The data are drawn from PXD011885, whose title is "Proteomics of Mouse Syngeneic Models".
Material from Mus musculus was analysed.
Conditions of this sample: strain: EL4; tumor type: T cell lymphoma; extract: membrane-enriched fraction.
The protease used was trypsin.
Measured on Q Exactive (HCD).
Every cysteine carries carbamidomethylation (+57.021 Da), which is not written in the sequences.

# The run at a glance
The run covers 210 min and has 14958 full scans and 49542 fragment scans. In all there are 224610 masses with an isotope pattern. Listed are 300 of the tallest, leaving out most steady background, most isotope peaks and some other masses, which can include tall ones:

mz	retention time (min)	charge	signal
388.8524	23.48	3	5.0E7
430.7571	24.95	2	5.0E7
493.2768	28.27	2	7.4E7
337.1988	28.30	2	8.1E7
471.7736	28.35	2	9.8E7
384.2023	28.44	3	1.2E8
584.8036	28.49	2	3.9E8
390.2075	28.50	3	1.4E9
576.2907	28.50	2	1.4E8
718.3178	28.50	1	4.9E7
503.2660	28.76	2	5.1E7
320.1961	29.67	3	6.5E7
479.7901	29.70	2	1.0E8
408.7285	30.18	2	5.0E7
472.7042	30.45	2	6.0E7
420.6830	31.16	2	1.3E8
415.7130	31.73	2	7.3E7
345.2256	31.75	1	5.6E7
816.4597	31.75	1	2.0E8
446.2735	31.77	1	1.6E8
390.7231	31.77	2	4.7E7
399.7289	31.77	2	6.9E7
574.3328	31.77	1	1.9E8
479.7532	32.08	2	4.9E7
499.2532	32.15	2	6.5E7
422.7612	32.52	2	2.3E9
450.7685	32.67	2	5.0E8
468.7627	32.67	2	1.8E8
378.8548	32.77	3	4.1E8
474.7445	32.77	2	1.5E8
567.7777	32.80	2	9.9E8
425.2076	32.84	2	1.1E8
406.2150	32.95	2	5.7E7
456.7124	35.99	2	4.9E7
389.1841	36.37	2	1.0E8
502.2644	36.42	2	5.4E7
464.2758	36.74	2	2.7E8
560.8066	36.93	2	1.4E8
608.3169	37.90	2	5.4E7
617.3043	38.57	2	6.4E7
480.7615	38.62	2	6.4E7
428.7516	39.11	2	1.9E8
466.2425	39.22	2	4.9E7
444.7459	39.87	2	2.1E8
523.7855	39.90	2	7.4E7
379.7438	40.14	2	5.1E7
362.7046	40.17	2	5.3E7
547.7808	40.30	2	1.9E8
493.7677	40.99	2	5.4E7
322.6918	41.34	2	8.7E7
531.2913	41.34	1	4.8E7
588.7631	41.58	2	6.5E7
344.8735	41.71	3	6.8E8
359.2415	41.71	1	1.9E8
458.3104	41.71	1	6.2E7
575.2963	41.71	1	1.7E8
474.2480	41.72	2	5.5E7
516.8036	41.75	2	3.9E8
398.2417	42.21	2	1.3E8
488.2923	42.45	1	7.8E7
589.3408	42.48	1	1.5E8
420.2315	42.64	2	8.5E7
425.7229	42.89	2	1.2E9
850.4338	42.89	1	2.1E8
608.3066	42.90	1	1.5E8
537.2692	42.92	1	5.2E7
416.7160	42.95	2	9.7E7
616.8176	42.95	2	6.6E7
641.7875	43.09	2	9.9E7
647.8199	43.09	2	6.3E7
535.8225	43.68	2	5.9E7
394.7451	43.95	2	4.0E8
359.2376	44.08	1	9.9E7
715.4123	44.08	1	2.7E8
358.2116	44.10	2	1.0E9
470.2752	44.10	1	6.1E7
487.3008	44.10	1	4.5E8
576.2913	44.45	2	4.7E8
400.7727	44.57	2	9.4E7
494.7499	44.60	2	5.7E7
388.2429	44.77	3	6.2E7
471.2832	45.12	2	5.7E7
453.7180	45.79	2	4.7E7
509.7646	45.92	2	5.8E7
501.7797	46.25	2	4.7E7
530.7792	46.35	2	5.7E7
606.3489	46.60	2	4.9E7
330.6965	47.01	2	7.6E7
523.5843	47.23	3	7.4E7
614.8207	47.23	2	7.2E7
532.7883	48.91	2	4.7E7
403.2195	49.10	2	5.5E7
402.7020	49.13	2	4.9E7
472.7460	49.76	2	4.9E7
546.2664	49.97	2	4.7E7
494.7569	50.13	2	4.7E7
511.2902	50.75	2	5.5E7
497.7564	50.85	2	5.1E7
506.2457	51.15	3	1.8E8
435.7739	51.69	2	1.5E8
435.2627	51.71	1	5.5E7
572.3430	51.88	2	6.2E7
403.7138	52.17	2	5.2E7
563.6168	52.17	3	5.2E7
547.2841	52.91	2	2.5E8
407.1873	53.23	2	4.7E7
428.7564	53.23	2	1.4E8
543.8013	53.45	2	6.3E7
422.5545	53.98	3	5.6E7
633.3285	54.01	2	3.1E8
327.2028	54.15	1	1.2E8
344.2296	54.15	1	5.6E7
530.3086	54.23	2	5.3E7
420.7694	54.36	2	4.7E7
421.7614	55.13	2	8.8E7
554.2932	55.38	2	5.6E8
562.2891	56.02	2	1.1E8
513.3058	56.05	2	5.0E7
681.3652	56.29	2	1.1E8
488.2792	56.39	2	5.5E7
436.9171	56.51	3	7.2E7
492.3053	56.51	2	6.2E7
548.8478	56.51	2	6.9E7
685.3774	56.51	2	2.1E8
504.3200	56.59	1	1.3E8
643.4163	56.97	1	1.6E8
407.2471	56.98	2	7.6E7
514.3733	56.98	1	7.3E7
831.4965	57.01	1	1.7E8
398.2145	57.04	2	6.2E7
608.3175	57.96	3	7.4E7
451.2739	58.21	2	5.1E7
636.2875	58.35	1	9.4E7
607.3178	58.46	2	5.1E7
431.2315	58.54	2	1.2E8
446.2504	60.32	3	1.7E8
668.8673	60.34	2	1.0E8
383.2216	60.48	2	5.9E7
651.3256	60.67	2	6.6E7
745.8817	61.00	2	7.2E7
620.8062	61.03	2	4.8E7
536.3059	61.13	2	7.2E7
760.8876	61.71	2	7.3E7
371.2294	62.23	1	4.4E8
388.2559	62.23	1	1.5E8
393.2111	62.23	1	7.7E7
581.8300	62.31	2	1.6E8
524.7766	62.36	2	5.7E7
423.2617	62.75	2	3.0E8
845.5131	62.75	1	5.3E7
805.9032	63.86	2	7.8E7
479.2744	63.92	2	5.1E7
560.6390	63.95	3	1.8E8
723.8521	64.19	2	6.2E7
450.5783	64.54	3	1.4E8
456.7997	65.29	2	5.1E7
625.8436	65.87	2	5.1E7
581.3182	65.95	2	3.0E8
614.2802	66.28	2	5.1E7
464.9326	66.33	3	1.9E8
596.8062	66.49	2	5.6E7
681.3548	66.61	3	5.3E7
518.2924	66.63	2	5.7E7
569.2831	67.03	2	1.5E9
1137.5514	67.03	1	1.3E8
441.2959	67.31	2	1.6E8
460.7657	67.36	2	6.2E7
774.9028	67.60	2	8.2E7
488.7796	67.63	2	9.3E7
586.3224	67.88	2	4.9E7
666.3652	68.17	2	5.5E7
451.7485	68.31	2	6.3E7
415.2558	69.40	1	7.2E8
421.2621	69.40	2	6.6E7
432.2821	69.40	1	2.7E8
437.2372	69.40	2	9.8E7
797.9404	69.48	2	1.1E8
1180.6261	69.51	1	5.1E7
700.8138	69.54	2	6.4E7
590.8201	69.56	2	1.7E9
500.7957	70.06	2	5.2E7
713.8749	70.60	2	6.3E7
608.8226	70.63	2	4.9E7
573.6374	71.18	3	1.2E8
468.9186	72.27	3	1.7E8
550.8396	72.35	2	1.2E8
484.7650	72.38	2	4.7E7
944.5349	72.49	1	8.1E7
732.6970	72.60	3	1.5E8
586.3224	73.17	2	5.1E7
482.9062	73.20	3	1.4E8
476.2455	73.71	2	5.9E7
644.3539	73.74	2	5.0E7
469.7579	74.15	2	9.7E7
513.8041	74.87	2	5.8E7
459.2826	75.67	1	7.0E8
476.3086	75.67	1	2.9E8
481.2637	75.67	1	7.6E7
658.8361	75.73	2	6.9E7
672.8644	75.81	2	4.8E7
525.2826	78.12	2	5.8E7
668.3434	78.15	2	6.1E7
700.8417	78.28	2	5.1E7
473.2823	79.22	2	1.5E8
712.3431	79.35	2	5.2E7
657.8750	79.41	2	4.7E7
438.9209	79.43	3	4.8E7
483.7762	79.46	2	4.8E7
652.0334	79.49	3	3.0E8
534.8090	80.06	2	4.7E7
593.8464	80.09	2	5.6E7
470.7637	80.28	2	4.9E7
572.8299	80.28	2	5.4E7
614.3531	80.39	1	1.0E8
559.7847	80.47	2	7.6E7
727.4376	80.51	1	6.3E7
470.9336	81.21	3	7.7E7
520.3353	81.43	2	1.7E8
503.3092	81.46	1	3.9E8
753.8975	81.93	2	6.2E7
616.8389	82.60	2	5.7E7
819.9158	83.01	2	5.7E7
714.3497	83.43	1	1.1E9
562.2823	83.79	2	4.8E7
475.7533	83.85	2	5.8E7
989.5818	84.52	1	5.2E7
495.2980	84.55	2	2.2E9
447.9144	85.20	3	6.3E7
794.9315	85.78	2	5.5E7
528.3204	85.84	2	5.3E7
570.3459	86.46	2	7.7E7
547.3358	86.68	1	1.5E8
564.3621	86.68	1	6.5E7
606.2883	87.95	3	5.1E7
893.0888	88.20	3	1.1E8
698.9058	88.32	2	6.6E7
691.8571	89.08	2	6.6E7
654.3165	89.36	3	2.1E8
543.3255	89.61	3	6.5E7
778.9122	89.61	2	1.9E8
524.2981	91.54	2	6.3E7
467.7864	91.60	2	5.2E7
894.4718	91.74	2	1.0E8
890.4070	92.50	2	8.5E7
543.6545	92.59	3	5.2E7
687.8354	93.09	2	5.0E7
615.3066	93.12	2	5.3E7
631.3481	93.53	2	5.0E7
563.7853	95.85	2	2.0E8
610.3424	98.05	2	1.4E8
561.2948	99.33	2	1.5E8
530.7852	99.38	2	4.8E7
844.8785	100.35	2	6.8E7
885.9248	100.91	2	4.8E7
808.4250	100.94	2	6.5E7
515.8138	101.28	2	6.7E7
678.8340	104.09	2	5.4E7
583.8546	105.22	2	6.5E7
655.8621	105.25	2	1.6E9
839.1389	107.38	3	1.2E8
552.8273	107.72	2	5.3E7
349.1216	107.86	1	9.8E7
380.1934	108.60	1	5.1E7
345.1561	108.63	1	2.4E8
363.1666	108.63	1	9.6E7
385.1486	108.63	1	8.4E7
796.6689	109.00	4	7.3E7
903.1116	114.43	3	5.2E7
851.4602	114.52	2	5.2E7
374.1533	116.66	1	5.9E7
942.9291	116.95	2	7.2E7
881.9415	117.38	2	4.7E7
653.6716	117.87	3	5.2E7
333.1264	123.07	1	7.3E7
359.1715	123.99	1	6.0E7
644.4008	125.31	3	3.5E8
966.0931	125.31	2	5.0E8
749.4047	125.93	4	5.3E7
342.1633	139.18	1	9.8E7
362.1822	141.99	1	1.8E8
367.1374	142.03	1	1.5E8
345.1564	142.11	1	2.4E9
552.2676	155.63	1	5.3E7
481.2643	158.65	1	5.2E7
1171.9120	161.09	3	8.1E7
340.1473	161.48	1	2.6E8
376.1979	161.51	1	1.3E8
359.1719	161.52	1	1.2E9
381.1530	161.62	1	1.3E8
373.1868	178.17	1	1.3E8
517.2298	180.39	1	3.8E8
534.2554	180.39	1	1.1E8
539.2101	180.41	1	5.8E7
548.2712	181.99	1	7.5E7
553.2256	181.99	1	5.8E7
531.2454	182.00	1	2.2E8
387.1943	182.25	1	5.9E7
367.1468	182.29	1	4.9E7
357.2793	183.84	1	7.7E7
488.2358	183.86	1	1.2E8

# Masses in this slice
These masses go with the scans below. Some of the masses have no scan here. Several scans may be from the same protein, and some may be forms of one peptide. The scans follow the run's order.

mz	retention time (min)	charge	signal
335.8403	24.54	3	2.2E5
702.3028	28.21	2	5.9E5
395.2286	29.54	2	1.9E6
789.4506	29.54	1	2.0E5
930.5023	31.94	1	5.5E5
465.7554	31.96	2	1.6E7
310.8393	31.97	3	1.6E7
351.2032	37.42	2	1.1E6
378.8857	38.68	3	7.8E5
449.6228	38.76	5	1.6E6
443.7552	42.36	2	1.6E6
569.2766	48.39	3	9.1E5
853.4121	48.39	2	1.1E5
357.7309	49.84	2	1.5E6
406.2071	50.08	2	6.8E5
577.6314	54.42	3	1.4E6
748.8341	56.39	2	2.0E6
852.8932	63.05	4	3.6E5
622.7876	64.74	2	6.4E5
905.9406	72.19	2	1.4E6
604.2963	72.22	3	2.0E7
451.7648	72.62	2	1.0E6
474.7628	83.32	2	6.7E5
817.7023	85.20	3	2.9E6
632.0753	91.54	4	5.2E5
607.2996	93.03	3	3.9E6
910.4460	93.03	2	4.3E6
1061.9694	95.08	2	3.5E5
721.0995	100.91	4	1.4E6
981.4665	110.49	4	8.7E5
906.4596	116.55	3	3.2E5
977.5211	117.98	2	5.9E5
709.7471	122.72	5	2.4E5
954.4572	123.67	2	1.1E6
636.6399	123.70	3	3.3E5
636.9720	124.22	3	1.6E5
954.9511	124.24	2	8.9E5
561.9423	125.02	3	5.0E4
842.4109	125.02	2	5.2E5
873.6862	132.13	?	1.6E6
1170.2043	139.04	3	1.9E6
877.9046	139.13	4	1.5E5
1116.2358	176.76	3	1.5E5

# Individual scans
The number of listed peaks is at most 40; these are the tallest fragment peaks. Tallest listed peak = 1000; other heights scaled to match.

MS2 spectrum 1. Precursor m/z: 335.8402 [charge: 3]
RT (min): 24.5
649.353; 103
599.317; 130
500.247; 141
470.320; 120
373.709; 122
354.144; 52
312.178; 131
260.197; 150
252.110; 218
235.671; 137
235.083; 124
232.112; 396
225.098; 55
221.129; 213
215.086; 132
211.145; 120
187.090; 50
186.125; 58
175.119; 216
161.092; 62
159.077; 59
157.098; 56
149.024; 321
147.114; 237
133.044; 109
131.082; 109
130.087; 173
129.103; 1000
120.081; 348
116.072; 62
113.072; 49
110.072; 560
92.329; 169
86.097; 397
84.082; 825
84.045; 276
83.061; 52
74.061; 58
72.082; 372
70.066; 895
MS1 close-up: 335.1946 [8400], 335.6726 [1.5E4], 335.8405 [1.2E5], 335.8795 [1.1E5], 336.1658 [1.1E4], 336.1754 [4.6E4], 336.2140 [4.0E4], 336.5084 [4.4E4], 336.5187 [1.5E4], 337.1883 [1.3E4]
Putative peptide: CVPSLHHR (65%); alternatively ASTFVSHEK (15%)
Protein: Mitochondrial import inner membrane translocase subunit Tim10 B (Timm10b, Q9WV96), if the peptide is right
Peak annotations (first sequence):
70.066 → immonium P
72.082 → immonium V
86.097 → immonium L/I
110.072 → immonium H
133.044 → a1
175.119 → y1
232.112 → a2
312.178 → y2
373.709 → y6^2
649.353 → y5

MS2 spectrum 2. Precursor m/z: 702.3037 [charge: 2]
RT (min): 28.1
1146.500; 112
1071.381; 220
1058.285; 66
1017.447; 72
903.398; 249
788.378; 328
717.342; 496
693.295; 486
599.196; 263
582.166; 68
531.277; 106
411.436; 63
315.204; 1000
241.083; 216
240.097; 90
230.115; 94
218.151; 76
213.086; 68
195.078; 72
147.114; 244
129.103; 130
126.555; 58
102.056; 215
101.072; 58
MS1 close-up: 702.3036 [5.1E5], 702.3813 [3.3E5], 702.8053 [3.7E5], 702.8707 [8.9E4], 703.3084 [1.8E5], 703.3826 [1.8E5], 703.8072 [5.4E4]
Putative peptide: QEENDAGETDPAK (99%)
Protein: Non-SMC condensin I complex, subunit G (Ncapg, E9PWG6)
Peak annotations:
101.072 → a1
102.056 → immonium E
129.103 → y1-H2O
147.114 → y1
213.086 → internal DP
218.151 → y2
230.115 → a2
240.097 → b2-H2O
241.083 → b2-NH3
315.204 → y3
531.277 → y5
599.196 → b5-NH3
693.295 → precursor-H2O^2
717.342 → y7
788.378 → y8
903.398 → y9
1017.447 → y10
1071.381 → b10-H2O
1146.500 → y11

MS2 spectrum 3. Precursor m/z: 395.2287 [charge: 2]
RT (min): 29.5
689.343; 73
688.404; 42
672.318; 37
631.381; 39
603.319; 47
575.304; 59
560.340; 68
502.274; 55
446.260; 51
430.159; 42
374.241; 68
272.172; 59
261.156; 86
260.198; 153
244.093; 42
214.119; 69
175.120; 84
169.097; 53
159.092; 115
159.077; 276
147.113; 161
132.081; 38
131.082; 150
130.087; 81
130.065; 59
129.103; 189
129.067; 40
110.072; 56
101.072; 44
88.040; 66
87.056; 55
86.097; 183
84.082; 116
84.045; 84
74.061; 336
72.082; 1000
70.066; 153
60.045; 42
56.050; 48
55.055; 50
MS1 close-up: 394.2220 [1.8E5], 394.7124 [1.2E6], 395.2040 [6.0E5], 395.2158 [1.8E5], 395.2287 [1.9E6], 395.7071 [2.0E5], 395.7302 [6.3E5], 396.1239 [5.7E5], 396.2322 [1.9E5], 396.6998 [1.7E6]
Putative peptide: TGASVLNK (99%)
Protein: ATP-dependent RNA helicase DDX1 (Ddx1, Q91VR5)
Peak annotations:
60.045 → immonium S
72.082 → immonium V
74.061 → a1
84.082 → immonium K-NH3
86.097 → immonium L/I
87.056 → immonium N
101.072 → internal GA-CO
129.067 → internal GA
129.103 → y1-H2O
130.087 → y1-NH3
131.082 → a2
147.113 → y1
159.077 → b2
261.156 → y2
374.241 → y3
560.340 → y5
631.381 → y6
688.404 → y7

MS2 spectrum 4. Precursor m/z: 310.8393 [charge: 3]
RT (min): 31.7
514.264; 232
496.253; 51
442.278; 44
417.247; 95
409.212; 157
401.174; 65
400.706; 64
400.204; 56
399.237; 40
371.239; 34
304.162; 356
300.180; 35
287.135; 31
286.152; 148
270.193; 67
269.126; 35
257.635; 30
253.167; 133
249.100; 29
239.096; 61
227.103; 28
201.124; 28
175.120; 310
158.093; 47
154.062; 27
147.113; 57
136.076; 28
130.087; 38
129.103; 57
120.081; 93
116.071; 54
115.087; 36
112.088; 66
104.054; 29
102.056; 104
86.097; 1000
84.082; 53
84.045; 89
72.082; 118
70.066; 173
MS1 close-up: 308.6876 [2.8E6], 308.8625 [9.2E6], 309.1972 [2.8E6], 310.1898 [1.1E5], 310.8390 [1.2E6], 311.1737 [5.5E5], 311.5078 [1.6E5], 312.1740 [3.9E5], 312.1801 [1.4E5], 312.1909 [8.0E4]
Putative peptide: LREDLER (99%)
Protein: Small ribosomal subunit protein uS13 (Rps18, P62270)
Peak annotations:
84.045 → immonium E-H2O
86.097 → immonium L/I
102.056 → immonium E
112.088 → immonium R-NH3
158.093 → y1-NH3
175.120 → y1
253.167 → b2-NH3
257.635 → b4^2
270.193 → b2
286.152 → y2-H2O
287.135 → y2-NH3
304.162 → y2
371.239 → a3
399.237 → b3
400.204 → y6-H2O^2
409.212 → y6^2
417.247 → y3
496.253 → b4-H2O
514.264 → b4

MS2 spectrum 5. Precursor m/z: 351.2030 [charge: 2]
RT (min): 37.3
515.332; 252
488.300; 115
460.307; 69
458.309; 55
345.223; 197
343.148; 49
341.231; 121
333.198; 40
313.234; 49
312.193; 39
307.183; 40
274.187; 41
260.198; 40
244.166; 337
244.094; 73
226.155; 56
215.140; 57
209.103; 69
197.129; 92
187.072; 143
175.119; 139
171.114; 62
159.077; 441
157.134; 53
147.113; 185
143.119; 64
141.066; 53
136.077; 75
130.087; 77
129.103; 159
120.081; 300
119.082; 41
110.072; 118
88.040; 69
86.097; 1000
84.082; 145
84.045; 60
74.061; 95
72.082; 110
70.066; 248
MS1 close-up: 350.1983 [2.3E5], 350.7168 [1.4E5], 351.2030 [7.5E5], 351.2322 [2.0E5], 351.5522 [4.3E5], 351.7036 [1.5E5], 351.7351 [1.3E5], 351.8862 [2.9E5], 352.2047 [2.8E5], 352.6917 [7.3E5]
Putative peptide: DAGLAVR (98%)
Protein: Bifunctional purine biosynthesis protein ATIC (Atic, Q9CWJ9)
Peak annotations:
72.082 → immonium V
86.097 → immonium L/I
88.040 → a1
143.119 → internal GL-CO
159.077 → a2
171.114 → internal GL
175.119 → y1
187.072 → b2
244.094 → b3
274.187 → y2
345.223 → y3
458.309 → y4
515.332 → y5

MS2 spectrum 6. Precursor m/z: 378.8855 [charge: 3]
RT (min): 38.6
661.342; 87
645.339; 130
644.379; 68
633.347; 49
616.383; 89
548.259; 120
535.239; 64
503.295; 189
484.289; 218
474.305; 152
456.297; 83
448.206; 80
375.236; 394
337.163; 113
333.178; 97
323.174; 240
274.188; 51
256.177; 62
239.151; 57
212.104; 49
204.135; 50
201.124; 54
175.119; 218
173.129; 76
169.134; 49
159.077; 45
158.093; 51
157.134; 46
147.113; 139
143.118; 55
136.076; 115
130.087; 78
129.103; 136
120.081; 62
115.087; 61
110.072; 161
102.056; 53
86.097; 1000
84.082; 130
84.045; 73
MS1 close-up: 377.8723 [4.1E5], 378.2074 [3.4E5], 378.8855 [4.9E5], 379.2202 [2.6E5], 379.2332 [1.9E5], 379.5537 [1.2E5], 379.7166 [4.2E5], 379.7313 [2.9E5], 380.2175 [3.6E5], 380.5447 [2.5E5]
Putative peptide: AQHPNIVTVR (99%)
Protein: Cyclin-dependent kinase 11B (Cdk11b, P24788)
Peak annotations:
84.045 → immonium Q-NH3
86.097 → immonium L/I
110.072 → immonium H
158.093 → y1-NH3
173.129 → internal VT-CO
175.119 → y1
201.124 → internal VT
212.104 → internal PN
256.177 → y2-H2O
274.188 → y2
337.163 → b3
375.236 → y3
456.297 → y4-H2O
474.305 → y4
548.259 → b5
633.347 → a6
661.342 → b6

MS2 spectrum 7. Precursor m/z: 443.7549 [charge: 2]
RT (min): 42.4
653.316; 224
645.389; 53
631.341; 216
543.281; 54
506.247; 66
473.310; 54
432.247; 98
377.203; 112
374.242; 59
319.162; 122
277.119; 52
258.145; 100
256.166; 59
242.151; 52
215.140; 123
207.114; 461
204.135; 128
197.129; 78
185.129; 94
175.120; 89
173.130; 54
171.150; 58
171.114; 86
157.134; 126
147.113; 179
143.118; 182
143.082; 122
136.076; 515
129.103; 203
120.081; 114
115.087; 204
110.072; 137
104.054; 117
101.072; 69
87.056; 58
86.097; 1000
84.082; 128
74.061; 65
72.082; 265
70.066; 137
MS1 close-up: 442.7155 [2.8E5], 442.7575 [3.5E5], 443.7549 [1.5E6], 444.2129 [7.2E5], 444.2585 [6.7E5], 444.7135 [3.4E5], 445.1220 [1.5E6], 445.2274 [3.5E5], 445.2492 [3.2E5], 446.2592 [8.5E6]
Putative peptide: no reliable match

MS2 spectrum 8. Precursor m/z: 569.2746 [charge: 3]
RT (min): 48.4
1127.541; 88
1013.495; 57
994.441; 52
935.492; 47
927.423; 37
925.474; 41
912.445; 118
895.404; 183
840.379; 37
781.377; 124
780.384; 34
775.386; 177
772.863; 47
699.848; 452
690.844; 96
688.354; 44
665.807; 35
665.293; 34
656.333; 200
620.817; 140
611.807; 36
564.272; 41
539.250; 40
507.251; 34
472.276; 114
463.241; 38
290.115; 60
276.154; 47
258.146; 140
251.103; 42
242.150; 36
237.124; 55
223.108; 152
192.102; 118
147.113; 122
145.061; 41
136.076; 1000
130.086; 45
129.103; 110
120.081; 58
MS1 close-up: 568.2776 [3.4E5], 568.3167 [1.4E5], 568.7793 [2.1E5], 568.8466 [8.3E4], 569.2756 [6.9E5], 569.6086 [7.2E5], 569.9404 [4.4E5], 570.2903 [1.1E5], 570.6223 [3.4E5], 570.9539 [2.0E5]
Putative peptide: GSYSALNTHSESPVEK (99%)
Protein: Protein RRP5 homolog (Pdcd11, Q6NS46)
Peak annotations:
129.103 → y1-H2O
130.086 → y1-NH3
136.076 → immonium Y
145.061 → b2
147.113 → y1
223.108 → internal SY-CO
251.103 → internal SY
258.146 → y2-H2O
276.154 → y2
290.115 → b3-H2O
472.276 → y4
507.251 → y9^2
564.272 → y10^2
611.807 → y11-H2O^2
620.817 → y11^2
656.333 → y12^2
688.354 → y6
690.844 → y13-H2O^2
699.848 → y13^2
772.863 → y14-NH3^2
775.386 → y7
781.377 → y14^2
912.445 → y8
1013.495 → y9
1127.541 → y10

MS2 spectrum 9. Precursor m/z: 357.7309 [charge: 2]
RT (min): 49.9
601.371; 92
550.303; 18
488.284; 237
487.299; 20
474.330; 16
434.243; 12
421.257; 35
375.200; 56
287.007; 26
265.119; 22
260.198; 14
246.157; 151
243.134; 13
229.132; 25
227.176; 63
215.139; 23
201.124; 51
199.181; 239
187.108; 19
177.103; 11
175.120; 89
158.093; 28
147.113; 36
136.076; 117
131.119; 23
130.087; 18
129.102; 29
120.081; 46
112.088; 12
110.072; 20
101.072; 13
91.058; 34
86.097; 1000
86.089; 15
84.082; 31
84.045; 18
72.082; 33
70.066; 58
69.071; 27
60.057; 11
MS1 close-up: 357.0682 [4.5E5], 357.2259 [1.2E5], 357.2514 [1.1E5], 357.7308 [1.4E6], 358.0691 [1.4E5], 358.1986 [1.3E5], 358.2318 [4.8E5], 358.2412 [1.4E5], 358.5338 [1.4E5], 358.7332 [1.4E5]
Putative peptide: not identified

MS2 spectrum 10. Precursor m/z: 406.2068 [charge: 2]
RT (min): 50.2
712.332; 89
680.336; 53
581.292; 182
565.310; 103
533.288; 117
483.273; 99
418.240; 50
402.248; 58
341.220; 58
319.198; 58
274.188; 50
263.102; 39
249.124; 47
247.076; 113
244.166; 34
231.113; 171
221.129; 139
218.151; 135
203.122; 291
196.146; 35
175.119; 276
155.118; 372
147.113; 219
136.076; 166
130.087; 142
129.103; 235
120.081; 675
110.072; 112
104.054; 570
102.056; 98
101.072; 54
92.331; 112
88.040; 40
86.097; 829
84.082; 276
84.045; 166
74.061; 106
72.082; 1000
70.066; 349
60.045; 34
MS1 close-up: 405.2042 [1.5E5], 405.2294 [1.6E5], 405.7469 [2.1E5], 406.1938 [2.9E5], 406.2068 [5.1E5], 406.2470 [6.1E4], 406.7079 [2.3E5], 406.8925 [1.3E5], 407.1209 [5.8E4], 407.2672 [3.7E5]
Putative peptide: VMDFTAK (99%)
Protein: Non-SMC condensin I complex, subunit G (Ncapg, E9PWG6)
Peak annotations:
72.082 → immonium V
74.061 → immonium T
84.082 → immonium K-NH3
88.040 → immonium D
104.054 → immonium M
120.081 → immonium F
129.103 → y1-H2O
130.087 → y1-NH3
147.113 → y1
203.122 → a2
218.151 → y2
221.129 → internal FT-CO
231.113 → b2
247.076 → internal MD
249.124 → internal FT
263.102 → internal DF
319.198 → y3
581.292 → y5
712.332 → y6

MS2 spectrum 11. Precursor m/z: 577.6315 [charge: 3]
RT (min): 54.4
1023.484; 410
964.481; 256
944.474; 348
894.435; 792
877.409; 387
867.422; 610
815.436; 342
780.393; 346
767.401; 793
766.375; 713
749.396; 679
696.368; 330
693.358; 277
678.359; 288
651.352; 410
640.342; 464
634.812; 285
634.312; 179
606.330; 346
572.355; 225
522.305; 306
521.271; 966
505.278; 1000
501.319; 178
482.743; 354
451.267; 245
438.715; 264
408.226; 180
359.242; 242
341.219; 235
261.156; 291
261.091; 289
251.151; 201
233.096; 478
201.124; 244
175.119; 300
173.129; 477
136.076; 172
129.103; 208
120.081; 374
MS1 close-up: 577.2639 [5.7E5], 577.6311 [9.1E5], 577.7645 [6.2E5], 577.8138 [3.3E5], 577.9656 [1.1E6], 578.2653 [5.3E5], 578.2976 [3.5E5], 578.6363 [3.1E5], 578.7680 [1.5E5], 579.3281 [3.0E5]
Putative peptide: TVLHTGSAPSSSTPFNK (99%)
Protein: Chromodomain-helicase-DNA-binding protein 1 (Chd1, P40201)
Peak annotations:
120.081 → immonium F
129.103 → y1-H2O
173.129 → a2
201.124 → b2
251.151 → internal LH
261.156 → y2
408.226 → y3
451.267 → b4
482.743 → y9^2
505.278 → y4
606.330 → y5
678.359 → b7-H2O
693.358 → y6
696.368 → b7
749.396 → b8-H2O
767.401 → b8
780.393 → y7
867.422 → y8
964.481 → y9
Probable second peptide in the scan: MEQDEYALR [z=2] - y1 175.119, b2 261.091, y3 359.242, y4 522.305, y6 766.375, y7 894.435

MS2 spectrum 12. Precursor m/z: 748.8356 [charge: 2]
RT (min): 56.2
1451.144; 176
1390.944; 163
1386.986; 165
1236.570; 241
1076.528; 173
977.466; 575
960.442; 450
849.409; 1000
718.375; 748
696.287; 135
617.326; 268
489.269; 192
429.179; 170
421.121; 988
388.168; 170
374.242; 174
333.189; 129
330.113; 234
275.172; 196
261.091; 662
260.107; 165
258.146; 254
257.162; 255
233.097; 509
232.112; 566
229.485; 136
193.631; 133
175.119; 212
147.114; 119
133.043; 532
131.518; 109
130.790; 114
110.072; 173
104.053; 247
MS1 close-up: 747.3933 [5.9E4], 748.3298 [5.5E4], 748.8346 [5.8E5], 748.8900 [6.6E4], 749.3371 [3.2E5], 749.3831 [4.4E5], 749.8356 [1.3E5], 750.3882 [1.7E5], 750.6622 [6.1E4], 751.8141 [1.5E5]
Putative peptide: MECVQMTQDVQK (99%)
Protein: ATP-dependent 6-phosphofructokinase, platelet type (Pfkp, Q9WUA3)
Peak annotations:
104.053 → immonium M
133.043 → immonium C(cam)
147.114 → y1
232.112 → internal CV-CO
233.097 → a2
257.162 → y2-H2O
258.146 → y2-NH3
260.107 → internal CV
261.091 → b2
275.172 → y2
374.242 → y3
388.168 → internal CVQ
421.121 → b3
489.269 → y4
617.326 → y5
718.375 → y6
849.409 → y7
960.442 → y8-NH3
977.466 → y8
1076.528 → y9
1236.570 → y10

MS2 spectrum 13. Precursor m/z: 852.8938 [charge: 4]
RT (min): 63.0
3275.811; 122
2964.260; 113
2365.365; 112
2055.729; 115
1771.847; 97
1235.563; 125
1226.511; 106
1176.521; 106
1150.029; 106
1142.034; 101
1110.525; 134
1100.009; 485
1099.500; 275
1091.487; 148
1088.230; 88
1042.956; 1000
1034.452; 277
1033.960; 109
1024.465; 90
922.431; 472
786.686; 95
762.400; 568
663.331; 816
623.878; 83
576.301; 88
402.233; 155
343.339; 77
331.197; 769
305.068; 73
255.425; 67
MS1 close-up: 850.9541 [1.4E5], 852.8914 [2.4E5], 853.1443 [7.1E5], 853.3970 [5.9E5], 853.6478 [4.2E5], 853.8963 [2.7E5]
Putative peptide: EVTSAHTAEETTSSNHSSLDLTSTCVSSSAPSK (90%)
Protein: Forkhead box protein P1 (Foxp1, P58462)
Peak annotations:
331.197 → y3
402.233 → y4
576.301 → y6
663.331 → y7
762.400 → y8
922.431 → y9
1024.465 → y20-NH3^2
1033.960 → b20-H2O^2
1034.452 → b20-NH3^2
1042.956 → b20^2
1099.500 → b21^2
1100.009 → b21^2+i
1110.525 → y11
1150.029 → b22^2
1235.563 → b24-NH3^2

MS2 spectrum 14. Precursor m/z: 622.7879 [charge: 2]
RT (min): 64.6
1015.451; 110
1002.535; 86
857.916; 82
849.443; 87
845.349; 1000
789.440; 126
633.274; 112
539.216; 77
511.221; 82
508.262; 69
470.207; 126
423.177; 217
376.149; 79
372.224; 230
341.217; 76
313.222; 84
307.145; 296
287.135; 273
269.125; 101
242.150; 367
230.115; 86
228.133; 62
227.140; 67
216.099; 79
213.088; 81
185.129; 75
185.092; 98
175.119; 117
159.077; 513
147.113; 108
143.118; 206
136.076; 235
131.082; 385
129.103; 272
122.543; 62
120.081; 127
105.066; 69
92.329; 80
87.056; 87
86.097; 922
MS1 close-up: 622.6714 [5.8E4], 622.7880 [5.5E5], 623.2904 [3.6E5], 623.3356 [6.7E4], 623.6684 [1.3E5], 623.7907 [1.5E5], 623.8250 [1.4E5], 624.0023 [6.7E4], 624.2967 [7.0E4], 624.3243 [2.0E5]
Putative peptide: SAAGLPDYYCK (99%)
Protein: Chromodomain-helicase-DNA-binding protein 1 (Chd1, P40201)
Peak annotations:
86.097 → immonium L/I
129.103 → y1-H2O
131.082 → a2
136.076 → immonium Y
147.113 → y1
159.077 → b2
185.092 → internal PD-CO
213.088 → internal PD
230.115 → b3
242.150 → internal AGL
269.125 → b4-H2O
287.135 → b4
307.145 → y2
376.149 → internal PDY
423.177 → y6^2
470.207 → y3
539.216 → internal PDYY
633.274 → y4
845.349 → y6
1015.451 → y8

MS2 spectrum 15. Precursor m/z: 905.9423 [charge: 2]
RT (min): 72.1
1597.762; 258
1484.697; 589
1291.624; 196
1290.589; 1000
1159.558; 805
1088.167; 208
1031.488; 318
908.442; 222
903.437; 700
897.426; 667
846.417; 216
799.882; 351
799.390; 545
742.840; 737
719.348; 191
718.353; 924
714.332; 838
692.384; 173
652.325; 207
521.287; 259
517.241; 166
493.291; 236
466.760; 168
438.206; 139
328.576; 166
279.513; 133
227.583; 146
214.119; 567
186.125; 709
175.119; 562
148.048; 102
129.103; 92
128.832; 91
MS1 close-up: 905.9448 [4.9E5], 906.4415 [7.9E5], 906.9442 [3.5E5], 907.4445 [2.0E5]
Putative peptide: NVLGHMQQGGAPSPFDR (99%)
Protein: ATP-dependent 6-phosphofructokinase, platelet type (Pfkp, Q9WUA3)
Peak annotations:
175.119 → y1
186.125 → a2
214.119 → b2
493.291 → a5
517.241 → y4-NH3
521.287 → b5
652.325 → b6
714.332 → y13^2
718.353 → y6
742.840 → y14^2
799.390 → y15^2
846.417 → y8
897.426 → precursor-NH3^2
903.437 → y9
908.442 → b8
1031.488 → y10
1159.558 → y11
1290.589 → y12
1484.697 → y14
1597.762 → y15

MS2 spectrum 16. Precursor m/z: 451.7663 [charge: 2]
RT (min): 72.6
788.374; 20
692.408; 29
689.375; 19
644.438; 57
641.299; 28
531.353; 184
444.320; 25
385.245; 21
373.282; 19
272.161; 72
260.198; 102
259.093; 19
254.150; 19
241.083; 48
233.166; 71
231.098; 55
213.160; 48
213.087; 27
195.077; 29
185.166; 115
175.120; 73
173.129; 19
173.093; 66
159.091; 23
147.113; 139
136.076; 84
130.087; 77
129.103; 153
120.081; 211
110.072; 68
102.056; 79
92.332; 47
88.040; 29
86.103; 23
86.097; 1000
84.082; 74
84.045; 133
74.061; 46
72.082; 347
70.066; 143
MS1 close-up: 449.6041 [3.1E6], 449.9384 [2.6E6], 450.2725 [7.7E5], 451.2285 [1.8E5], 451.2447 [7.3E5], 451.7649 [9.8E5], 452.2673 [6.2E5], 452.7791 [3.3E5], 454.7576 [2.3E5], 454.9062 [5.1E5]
Putative peptide: EELSAILK (99%)
Protein: Chromodomain-helicase-DNA-binding protein 1 (Chd1, P40201)
Peak annotations:
84.045 → immonium E-H2O
84.082 → immonium K-NH3
86.097 → immonium L/I
102.056 → a1
129.103 → y1-H2O
130.087 → y1-NH3
147.113 → y1
231.098 → a2
241.083 → b2-H2O
254.150 → internal LSA-H2O
259.093 → b2
260.198 → y2
272.161 → internal LSA
373.282 → y3
385.245 → internal LSAI
444.320 → y4
531.353 → y5
644.438 → y6

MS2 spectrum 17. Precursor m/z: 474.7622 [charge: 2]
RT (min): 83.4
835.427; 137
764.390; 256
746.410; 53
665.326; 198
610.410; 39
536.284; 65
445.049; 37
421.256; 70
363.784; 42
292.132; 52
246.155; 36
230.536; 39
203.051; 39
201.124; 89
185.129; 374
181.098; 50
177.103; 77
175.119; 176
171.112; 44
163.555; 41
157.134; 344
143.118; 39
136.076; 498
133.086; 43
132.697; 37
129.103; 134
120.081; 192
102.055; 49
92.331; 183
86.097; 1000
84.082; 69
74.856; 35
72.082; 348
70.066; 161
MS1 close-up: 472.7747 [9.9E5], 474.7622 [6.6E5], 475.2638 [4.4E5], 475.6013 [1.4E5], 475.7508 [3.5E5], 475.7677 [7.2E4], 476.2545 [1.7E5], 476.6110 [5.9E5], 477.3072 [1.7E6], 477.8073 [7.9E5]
Putative peptide: LAVEDFVR (99%)
Protein: Nucleolar MIF4G domain-containing protein 1 (Nom1, Q3UFM5)
Peak annotations:
72.082 → immonium V
86.097 → immonium L/I
102.055 → immonium E
120.081 → immonium F
143.118 → internal AV-CO
157.134 → a2
171.112 → internal AV
175.119 → y1
185.129 → b2
421.256 → y3
536.284 → y4
665.326 → y5
764.390 → y6
835.427 → y7

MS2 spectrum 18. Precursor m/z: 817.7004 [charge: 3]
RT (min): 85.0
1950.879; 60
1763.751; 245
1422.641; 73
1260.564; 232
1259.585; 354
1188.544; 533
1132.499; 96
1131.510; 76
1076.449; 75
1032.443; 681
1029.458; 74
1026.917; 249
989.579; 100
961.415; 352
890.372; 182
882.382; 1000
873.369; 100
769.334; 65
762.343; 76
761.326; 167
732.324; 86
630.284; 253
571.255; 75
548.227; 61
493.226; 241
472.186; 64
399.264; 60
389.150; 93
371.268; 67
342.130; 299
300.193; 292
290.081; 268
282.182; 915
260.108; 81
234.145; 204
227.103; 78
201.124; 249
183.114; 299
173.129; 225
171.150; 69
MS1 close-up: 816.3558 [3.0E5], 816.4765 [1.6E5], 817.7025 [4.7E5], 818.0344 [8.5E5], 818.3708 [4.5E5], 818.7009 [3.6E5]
Putative peptide: VTVVCEPEDYAGVAAEMHGSDSK (99%)
Protein: Bifunctional purine biosynthesis protein ATIC (Atic, Q9CWJ9)
Peak annotations:
173.129 → a2
183.114 → b2-H2O
201.124 → b2
227.103 → internal EP
234.145 → y2
260.108 → internal VC
282.182 → b3-H2O
290.081 → internal CE
300.193 → b3
342.130 → internal PED
371.268 → a4
389.150 → internal VCE
399.264 → b4
493.226 → y5
630.284 → y6
761.326 → y7
769.334 → y15^2
873.369 → y17-H2O^2
882.382 → y17^2
890.372 → y8
961.415 → y9
1026.917 → y19^2
1029.458 → b9
1032.443 → y10
1076.449 → y20^2
1131.510 → y11
1188.544 → y12
1259.585 → y13
1422.641 → y14
1763.751 → y17

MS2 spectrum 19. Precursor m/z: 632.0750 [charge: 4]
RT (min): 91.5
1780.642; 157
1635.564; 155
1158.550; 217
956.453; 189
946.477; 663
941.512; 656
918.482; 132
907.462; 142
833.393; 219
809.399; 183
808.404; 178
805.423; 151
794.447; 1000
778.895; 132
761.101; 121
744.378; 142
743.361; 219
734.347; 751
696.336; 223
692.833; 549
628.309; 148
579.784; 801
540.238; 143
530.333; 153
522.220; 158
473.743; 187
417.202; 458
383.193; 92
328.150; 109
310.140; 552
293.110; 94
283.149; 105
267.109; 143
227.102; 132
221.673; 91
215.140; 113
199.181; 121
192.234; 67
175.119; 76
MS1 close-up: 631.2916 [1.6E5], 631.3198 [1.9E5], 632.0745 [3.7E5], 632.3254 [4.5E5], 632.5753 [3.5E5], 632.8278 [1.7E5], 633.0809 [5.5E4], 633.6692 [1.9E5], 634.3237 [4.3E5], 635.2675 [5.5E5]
Putative peptide: HELSTQHIPDPETVFYTGQVVK (99%)
Protein: Protein RRP5 homolog (Pdcd11, Q6NS46)
Peak annotations:
227.102 → internal PE
267.109 → b2
310.140 → internal PDP
328.150 → internal PET
417.202 → b7^2
473.743 → b8^2
530.333 → y5
579.784 → b10^2
628.309 → b11^2
692.833 → b12^2
696.336 → b6
734.347 → b13-H2O^2
743.361 → b13^2
794.447 → y7
833.393 → b7
918.482 → a8
941.512 → y8
946.477 → b8
1158.550 → b10

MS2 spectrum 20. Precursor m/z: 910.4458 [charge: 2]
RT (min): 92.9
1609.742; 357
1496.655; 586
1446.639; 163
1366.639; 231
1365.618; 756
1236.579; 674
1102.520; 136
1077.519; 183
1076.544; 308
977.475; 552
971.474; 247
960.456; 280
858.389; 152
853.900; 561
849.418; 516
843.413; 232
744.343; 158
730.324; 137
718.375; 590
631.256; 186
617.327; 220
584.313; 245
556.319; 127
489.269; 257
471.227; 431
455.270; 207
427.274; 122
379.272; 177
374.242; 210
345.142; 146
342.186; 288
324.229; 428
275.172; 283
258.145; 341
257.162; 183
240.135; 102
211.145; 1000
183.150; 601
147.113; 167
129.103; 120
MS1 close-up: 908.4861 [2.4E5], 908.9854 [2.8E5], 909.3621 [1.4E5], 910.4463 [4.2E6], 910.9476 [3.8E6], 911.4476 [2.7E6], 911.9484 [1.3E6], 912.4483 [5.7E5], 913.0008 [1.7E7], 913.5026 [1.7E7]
Against scan 12, this peptide measures about 323.22 Da heavier. Shared peaks include scan 12's y3, y4, y5, y6, y7, y8, y9 and y10. Moved by the same mass: scan 12's b2 to 584.313 (b5 here), b3 to 744.343 (b6 here).
Putative peptide: LPLMECVQMTQDVQK (99%)
Protein: ATP-dependent 6-phosphofructokinase, platelet type (Pfkp, Q9WUA3)
Peak annotations:
129.103 → y1-H2O
147.113 → y1
183.150 → a2
211.145 → b2
257.162 → y2-H2O
258.145 → y2-NH3
275.172 → y2
324.229 → b3
342.186 → internal PLM
345.142 → internal TQD
374.242 → y3
427.274 → a4
455.270 → b4
471.227 → internal PLME
489.269 → y4
556.319 → a5
584.313 → b5
617.327 → y5
631.256 → internal PLMEC
718.375 → y6
730.324 → internal PLMECV
744.343 → b6
843.413 → b7
849.418 → y7
853.900 → y14^2
960.456 → y8-NH3
971.474 → b8
977.475 → y8
1076.544 → y9
1102.520 → b9
1236.579 → y10
1365.618 → y11
1446.639 → b12
1496.655 → y12
1609.742 → y13

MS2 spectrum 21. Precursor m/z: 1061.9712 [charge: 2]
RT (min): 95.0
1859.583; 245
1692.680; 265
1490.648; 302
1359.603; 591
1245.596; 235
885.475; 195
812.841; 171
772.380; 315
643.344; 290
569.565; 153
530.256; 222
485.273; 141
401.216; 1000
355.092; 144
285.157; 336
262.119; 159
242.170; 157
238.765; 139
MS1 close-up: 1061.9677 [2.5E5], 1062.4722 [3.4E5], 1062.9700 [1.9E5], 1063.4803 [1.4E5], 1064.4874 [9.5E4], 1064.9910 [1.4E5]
Putative peptide: VANFSNMDEDDIELEPER (90%)
Protein: Chromodomain-helicase-DNA-binding protein 1 (Chd1, P40201)
Peak annotations:
262.119 → internal NF
285.157 → b3
401.216 → y3
530.256 → y4
643.344 → y5
772.380 → y6
885.475 → y7
1359.603 → y11
1490.648 → y12

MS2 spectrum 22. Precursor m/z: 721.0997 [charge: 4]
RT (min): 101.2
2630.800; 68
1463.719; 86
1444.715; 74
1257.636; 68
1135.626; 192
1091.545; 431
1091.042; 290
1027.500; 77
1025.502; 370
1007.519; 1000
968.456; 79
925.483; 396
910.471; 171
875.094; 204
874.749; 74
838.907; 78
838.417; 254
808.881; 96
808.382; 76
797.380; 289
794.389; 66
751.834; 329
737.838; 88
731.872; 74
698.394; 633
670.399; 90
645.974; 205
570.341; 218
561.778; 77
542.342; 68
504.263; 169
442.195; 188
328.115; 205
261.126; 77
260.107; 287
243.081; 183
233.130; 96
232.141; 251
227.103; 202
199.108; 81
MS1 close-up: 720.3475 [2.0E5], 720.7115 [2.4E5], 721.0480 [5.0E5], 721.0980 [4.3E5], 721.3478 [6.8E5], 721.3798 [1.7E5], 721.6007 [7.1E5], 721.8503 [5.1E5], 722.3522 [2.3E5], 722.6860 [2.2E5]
Putative peptide: MQPESQPSDTSHLWHIPISYVTDGR (90%)
Protein: Leucyl-cystinyl aminopeptidase (Lnpep, Q8C129)
Peak annotations:
232.141 → y2
243.081 → b2-NH3
260.107 → b2
442.195 → internal QPES
504.263 → y9^2
797.380 → y7
910.471 → y8
1007.519 → y9
1091.042 → y19^2
1091.545 → y19^2+i

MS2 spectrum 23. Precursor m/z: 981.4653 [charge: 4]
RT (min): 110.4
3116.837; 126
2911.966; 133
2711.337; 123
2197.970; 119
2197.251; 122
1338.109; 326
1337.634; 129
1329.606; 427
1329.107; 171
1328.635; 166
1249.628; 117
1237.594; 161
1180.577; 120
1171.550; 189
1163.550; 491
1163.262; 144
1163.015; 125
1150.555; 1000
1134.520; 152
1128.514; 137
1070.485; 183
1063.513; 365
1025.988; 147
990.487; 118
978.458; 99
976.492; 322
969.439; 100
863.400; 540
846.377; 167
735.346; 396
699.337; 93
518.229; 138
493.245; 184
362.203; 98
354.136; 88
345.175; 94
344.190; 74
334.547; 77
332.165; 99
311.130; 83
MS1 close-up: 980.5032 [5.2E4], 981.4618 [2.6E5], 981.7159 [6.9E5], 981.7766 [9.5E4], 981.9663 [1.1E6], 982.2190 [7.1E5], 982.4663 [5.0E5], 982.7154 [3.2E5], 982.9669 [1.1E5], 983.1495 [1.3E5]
Putative peptide: SMIGEPTNFVHTAHVGSGDLFSGMNSVSSIQNQMQSK (90%)
Protein: CDC42 small effector protein 2 (Cdc42se2, Q8BGH7)
Peak annotations:
332.165 → b3
344.190 → y3-H2O
345.175 → y3-NH3
362.203 → y3
493.245 → y4
518.229 → b5
735.346 → y6
846.377 → y7-NH3
863.400 → y7
969.439 → b19^2
976.492 → y8
1025.988 → b20^2
1063.513 → y9
1134.520 → b22-NH3^2
1150.555 → y10
1171.550 → b23^2
1249.628 → y11

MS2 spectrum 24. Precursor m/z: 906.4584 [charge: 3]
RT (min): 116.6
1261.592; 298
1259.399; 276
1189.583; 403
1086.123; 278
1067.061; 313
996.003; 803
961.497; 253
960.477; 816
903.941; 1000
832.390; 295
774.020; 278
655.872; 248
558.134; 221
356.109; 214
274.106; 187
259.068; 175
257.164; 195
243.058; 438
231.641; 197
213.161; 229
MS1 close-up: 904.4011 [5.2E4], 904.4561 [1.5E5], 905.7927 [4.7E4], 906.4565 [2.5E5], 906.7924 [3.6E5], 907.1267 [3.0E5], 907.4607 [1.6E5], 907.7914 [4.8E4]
Putative peptide: VLQEDAAALGSSSADLLHWTTATTMK (60%)
Protein: Neuroblastoma amplified sequence (Nbas, E9Q411), if the peptide is right
Peak annotations:
213.161 → b2
274.106 → internal SAD
903.941 → y17^2
960.477 → y18^2
996.003 → y19^2
1189.583 → y10

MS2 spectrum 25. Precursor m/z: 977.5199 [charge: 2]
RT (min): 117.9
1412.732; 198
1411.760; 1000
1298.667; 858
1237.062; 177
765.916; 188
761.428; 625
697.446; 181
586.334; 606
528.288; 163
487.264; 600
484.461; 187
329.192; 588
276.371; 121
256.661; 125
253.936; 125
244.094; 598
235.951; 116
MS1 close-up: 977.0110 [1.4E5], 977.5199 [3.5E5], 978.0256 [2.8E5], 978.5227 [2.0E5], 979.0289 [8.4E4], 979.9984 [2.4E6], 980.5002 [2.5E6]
Putative peptide: DQLSVLDNGVDIVVGTPGR (90%)
Protein: ATP-dependent RNA helicase DDX1 (Ddx1, Q91VR5)
Peak annotations:
244.094 → b2
329.192 → y3
487.264 → y5
586.334 → y6
1298.667 → y13
1411.760 → y14

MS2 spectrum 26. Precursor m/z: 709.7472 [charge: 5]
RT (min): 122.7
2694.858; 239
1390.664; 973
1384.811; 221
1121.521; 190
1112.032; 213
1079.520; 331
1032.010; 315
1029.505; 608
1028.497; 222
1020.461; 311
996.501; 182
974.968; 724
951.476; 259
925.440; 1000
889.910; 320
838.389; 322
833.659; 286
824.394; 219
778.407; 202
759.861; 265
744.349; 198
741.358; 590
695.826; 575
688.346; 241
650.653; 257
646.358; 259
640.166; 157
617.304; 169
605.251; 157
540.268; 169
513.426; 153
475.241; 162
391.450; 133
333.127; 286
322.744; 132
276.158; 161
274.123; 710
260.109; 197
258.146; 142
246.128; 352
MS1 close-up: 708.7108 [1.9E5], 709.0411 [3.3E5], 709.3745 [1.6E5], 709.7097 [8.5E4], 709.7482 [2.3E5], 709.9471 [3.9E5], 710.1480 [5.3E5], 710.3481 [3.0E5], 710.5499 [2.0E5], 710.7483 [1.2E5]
Putative peptide: DVMQNHLLQMLCLVAMEKPATTGSDDVRDEK (90%)
Protein: Glucose-6-phosphate 1-dehydrogenase X (G6pdx, Q00612)
Peak annotations:
246.128 → internal LC-CO
258.146 → y2-H2O
260.109 → internal MQ
274.123 → internal LC
276.158 → y2
540.268 → b9^2
646.358 → y5
695.826 → y13^2
741.358 → y20^3
744.349 → y6-NH3
759.861 → y14^2
824.394 → y15^2
838.389 → b7
889.910 → y16^2
925.440 → y17^2
951.476 → b8
974.968 → y18^2
1020.461 → y9
1079.520 → b9
1121.521 → y10
1390.664 → y13

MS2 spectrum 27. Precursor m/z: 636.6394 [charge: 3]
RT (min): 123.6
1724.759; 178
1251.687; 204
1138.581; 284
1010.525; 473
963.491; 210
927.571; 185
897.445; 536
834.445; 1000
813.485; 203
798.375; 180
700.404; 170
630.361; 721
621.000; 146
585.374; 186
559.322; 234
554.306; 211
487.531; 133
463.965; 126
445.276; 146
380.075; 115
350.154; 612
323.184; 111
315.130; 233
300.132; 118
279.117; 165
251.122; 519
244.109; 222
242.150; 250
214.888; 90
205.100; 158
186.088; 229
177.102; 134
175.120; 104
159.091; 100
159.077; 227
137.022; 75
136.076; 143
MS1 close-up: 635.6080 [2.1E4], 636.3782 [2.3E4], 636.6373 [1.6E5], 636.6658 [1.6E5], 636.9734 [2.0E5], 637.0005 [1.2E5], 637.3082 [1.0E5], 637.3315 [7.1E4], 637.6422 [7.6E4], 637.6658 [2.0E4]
Putative peptide: MFAIYDGFEGFANGQIK (90%)
Protein: ATP-dependent 6-phosphofructokinase, platelet type (Pfkp, Q9WUA3)
Peak annotations:
136.076 → immonium Y
186.088 → internal AN
242.150 → internal QI
251.122 → a2
279.117 → b2
300.132 → internal NGQ
350.154 → b3
445.276 → y4
559.322 → y5
630.361 → y6
834.445 → y8
963.491 → y9
Probable second peptide in the scan: DAQVGWIQIVEDLHER [z=3] - y1 175.120, b3 315.130, y4 554.306, y6 798.375, y7 897.445, y8 1010.525, y9 1138.581

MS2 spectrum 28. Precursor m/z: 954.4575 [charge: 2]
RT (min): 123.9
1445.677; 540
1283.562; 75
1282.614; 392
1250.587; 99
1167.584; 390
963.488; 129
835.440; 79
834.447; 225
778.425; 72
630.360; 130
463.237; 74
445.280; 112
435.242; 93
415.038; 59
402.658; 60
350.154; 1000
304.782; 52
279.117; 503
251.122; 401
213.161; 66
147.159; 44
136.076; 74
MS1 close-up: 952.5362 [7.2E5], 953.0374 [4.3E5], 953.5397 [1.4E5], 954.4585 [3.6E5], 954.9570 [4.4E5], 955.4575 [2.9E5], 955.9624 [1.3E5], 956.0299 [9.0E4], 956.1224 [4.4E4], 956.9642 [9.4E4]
The same neutral mass as scan 27, in a different charge state and at about the same time. The peaks in common include scan 27's b2, b3, y4, y6, y8 and y9.
Putative peptide: MFAIYDGFEGFANGQIK (99%)
Protein: ATP-dependent 6-phosphofructokinase, platelet type (Pfkp, Q9WUA3)
Peak annotations:
136.076 → immonium Y
251.122 → a2
279.117 → b2
350.154 → b3
435.242 → a4
445.280 → y4
463.237 → b4
630.360 → y6
834.447 → y8
963.488 → y9
1167.584 → y11
1282.614 → y12
1445.677 → y13

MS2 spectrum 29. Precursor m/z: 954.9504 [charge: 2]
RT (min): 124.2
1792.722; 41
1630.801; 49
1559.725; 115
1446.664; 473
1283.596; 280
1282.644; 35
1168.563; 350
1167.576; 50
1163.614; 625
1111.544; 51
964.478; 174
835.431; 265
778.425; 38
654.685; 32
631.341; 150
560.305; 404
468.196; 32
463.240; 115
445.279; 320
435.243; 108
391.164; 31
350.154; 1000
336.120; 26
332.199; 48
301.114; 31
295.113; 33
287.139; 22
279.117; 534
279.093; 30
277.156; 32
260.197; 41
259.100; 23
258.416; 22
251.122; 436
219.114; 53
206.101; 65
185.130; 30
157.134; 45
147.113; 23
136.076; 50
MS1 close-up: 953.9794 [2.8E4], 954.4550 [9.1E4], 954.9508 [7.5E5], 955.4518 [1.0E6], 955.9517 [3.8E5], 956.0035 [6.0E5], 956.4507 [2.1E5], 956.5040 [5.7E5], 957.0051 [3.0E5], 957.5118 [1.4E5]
Compared with scan 28, the neutral mass is about 0.99 Da heavier. Shared peaks include that scan's b2, b3, b4 and y4. Moved by the same mass: scan 28's y6 to 631.341, y8 to 835.431, y9 to 964.478, y11 to 1168.563, y12 to 1283.596.
Putative peptide: MFAIYDGFEGFAN(+0.98)GQIK (99%)
Protein: ATP-dependent 6-phosphofructokinase, platelet type (Pfkp, Q9WUA3)
Peak annotations:
136.076 → immonium Y
147.113 → y1
157.134 → internal AI-CO
185.130 → internal AI
219.114 → internal FA
251.122 → a2
260.197 → y2
277.156 → internal IY
279.117 → b2
301.114 → internal N(+0.98)GQ
332.199 → internal FAI
336.120 → internal YDG
350.154 → b3
391.164 → internal GFEG
435.243 → a4
445.279 → y4
463.240 → b4
560.305 → y5
631.341 → y6
835.431 → y8
964.478 → y9
1111.544 → y10
1168.563 → y11
1283.596 → y12
1446.664 → y13
1559.725 → y14
1630.801 → y15

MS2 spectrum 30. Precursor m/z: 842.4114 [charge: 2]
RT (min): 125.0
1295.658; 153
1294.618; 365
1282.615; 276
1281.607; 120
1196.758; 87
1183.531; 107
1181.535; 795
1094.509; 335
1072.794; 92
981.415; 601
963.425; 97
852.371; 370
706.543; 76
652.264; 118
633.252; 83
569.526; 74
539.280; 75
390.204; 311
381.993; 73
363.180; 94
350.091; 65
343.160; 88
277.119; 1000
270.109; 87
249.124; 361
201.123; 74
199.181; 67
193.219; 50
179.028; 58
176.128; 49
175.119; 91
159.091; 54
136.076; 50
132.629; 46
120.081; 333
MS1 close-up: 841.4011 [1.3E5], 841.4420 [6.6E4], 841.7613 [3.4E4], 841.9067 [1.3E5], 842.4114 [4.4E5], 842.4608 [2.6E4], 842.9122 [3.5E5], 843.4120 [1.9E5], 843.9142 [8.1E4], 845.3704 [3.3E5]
Putative peptide: FEILSLESLCEGMR (99%)
Protein: Protein RRP5 homolog (Pdcd11, Q6NS46)
Peak annotations:
120.081 → immonium F
175.119 → y1
201.123 → internal LS
249.124 → a2
277.119 → b2
363.180 → y3
390.204 → b3
652.264 → y5
852.371 → y7
981.415 → y8
1094.509 → y9
1181.535 → y10
1294.618 → y11

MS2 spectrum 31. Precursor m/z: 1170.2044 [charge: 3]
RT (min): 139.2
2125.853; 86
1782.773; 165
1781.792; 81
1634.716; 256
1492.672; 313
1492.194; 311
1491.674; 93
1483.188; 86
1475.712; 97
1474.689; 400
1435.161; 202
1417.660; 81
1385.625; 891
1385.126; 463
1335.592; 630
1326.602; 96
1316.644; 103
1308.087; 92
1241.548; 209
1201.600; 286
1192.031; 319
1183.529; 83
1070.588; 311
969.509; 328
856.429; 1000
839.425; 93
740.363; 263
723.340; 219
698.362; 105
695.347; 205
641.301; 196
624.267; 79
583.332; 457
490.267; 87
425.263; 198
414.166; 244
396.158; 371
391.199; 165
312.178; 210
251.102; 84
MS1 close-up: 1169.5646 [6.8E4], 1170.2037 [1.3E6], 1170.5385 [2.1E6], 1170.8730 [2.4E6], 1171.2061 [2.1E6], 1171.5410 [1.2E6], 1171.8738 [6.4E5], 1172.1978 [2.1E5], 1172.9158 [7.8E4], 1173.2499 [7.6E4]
Putative peptide: YSYLNVVGMVGSIDNDFCGTDMTIGTDSALHR (99%)
Protein: ATP-dependent 6-phosphofructokinase, platelet type (Pfkp, Q9WUA3)
Peak annotations:
251.102 → b2
312.178 → y2
391.199 → y7-H2O^2
396.158 → b3-H2O
414.166 → b3
425.263 → y3
490.267 → internal YLNV
583.332 → y5
624.267 → b5-NH3
641.301 → b5
698.362 → y6
723.340 → b6-NH3
740.363 → b6
839.425 → b7
856.429 → y8
969.509 → y9
1192.031 → y22^2
1201.600 → y11
1241.548 → y23^2
1316.644 → y12
1326.602 → y25-H2O^2
1335.592 → y25^2
1385.126 → y26^2
1385.625 → y26^2+i
1417.660 → y13
1474.689 → y14
1483.188 → y28-NH3^2
1491.674 → y28^2
1634.716 → y15
1781.792 → y16
2125.853 → y19

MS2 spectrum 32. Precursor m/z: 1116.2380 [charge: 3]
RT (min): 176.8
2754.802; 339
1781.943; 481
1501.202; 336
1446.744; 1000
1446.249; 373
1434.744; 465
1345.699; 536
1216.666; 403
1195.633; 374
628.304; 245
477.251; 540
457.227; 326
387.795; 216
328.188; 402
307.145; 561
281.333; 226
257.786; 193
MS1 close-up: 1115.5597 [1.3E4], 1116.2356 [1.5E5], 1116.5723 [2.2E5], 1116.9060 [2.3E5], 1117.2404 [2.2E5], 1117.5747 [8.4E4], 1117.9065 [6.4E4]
Putative peptide: LDVENSSDVAVSVLHSLFSMTPLSELVGICK (60%)
Protein: Non-SMC condensin I complex, subunit G (Ncapg, E9PWG6), if the peptide is right
Peak annotations:
307.145 → y2
328.188 → b3
457.227 → b4
477.251 → y4
1216.666 → y11
1434.744 → y13

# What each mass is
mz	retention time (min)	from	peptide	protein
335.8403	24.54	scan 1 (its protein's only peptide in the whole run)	CVPSLHHR (uncertain)	Timm10b, if the peptide is right (rests on one peptide)
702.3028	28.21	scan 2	QEENDAGETDPAK	Ncapg
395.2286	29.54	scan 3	TGASVLNK	Ddx1
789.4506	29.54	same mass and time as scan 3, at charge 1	TGASVLNK	Ddx1
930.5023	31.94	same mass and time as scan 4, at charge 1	LREDLER	Rps18
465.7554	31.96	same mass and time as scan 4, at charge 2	LREDLER	Rps18
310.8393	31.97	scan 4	LREDLER	Rps18
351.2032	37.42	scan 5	DAGLAVR	Atic
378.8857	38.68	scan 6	AQHPNIVTVR	Cdk11b
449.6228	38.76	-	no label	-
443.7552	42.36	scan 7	no label	-
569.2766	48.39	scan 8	GSYSALNTHSESPVEK	Pdcd11
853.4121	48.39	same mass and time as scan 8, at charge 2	GSYSALNTHSESPVEK	Pdcd11
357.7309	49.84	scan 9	no label	-
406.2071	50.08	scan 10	VMDFTAK	Ncapg
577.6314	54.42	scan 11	TVLHTGSAPSSSTPFNK	Chd1
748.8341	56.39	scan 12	MECVQMTQDVQK	Pfkp
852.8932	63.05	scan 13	EVTSAHTAEETTSSNHSSLDLTSTCVSSSAPSK	Foxp1
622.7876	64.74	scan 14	SAAGLPDYYCK	Chd1
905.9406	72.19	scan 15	NVLGHMQQGGAPSPFDR	Pfkp
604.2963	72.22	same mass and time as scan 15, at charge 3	NVLGHMQQGGAPSPFDR	Pfkp
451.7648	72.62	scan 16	EELSAILK	Chd1
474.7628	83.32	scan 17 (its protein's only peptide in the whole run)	LAVEDFVR	Nom1 (rests on one peptide)
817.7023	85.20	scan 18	VTVVCEPEDYAGVAAEMHGSDSK	Atic
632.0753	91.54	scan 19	HELSTQHIPDPETVFYTGQVVK	Pdcd11
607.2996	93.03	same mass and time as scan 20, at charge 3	LPLMECVQMTQDVQK	Pfkp
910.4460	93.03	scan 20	LPLMECVQMTQDVQK	Pfkp
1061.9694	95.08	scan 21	VANFSNMDEDDIELEPER	Chd1
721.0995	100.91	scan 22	MQPESQPSDTSHLWHIPISYVTDGR	Lnpep
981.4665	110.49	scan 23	SMIGEPTNFVHTAHVGSGDLFSGMNSVSSIQNQMQSK	Cdc42se2
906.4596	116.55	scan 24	VLQEDAAALGSSSADLLHWTTATTMK (uncertain)	Nbas, if the peptide is right
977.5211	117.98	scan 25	DQLSVLDNGVDIVVGTPGR	Ddx1
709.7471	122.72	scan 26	DVMQNHLLQMLCLVAMEKPATTGSDDVRDEK	G6pdx
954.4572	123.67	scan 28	MFAIYDGFEGFANGQIK	Pfkp
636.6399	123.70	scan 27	MFAIYDGFEGFANGQIK	Pfkp
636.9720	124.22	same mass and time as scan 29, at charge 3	MFAIYDGFEGFAN(+0.98)GQIK	Pfkp
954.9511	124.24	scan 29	MFAIYDGFEGFAN(+0.98)GQIK	Pfkp
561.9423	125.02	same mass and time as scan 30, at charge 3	FEILSLESLCEGMR	Pdcd11
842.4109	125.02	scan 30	FEILSLESLCEGMR	Pdcd11
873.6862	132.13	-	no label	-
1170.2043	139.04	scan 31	YSYLNVVGMVGSIDNDFCGTDMTIGTDSALHR	Pfkp
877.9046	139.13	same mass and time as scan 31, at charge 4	YSYLNVVGMVGSIDNDFCGTDMTIGTDSALHR	Pfkp
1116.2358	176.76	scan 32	LDVENSSDVAVSVLHSLFSMTPLSELVGICK (uncertain)	Ncapg, if the peptide is right

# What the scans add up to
- Scans 2 and 10: 2 peptides of Non-SMC condensin I complex, subunit G (Ncapg, E9PWG6). These scans cover residues 68-74 and 676-688 of its 1004 residues. Scan 32 may belong here too.
- Scans 3 and 25: 2 peptides of ATP-dependent RNA helicase DDX1 (Ddx1, Q91VR5). These scans cover residues 83-90 and 331-349 of its 740 residues.
- Scans 5 and 18: 2 peptides of Bifunctional purine biosynthesis protein ATIC (Atic, Q9CWJ9). These scans cover residues 43-49 and 142-164 of its 592 residues.
- Scans 8, 19 and 30: 3 peptides of Protein RRP5 homolog (Pdcd11, Q6NS46). These scans cover residues 72-85, 572-593 and 1138-1153 of its 1862 residues.
- Scans 11, 14, 16 and 21: 4 peptides of Chromodomain-helicase-DNA-binding protein 1 (Chd1, P40201). These scans cover residues 400-410, 944-968 and 1019-1036 of its 1711 residues.
- Scans 12, 15, 20, 27, 28, 29 and 31: 5 peptides of ATP-dependent 6-phosphofructokinase, platelet type (Pfkp, Q9WUA3). These scans cover residues 161-192, 354-368, 442-458 and 666-682 of its 784 residues.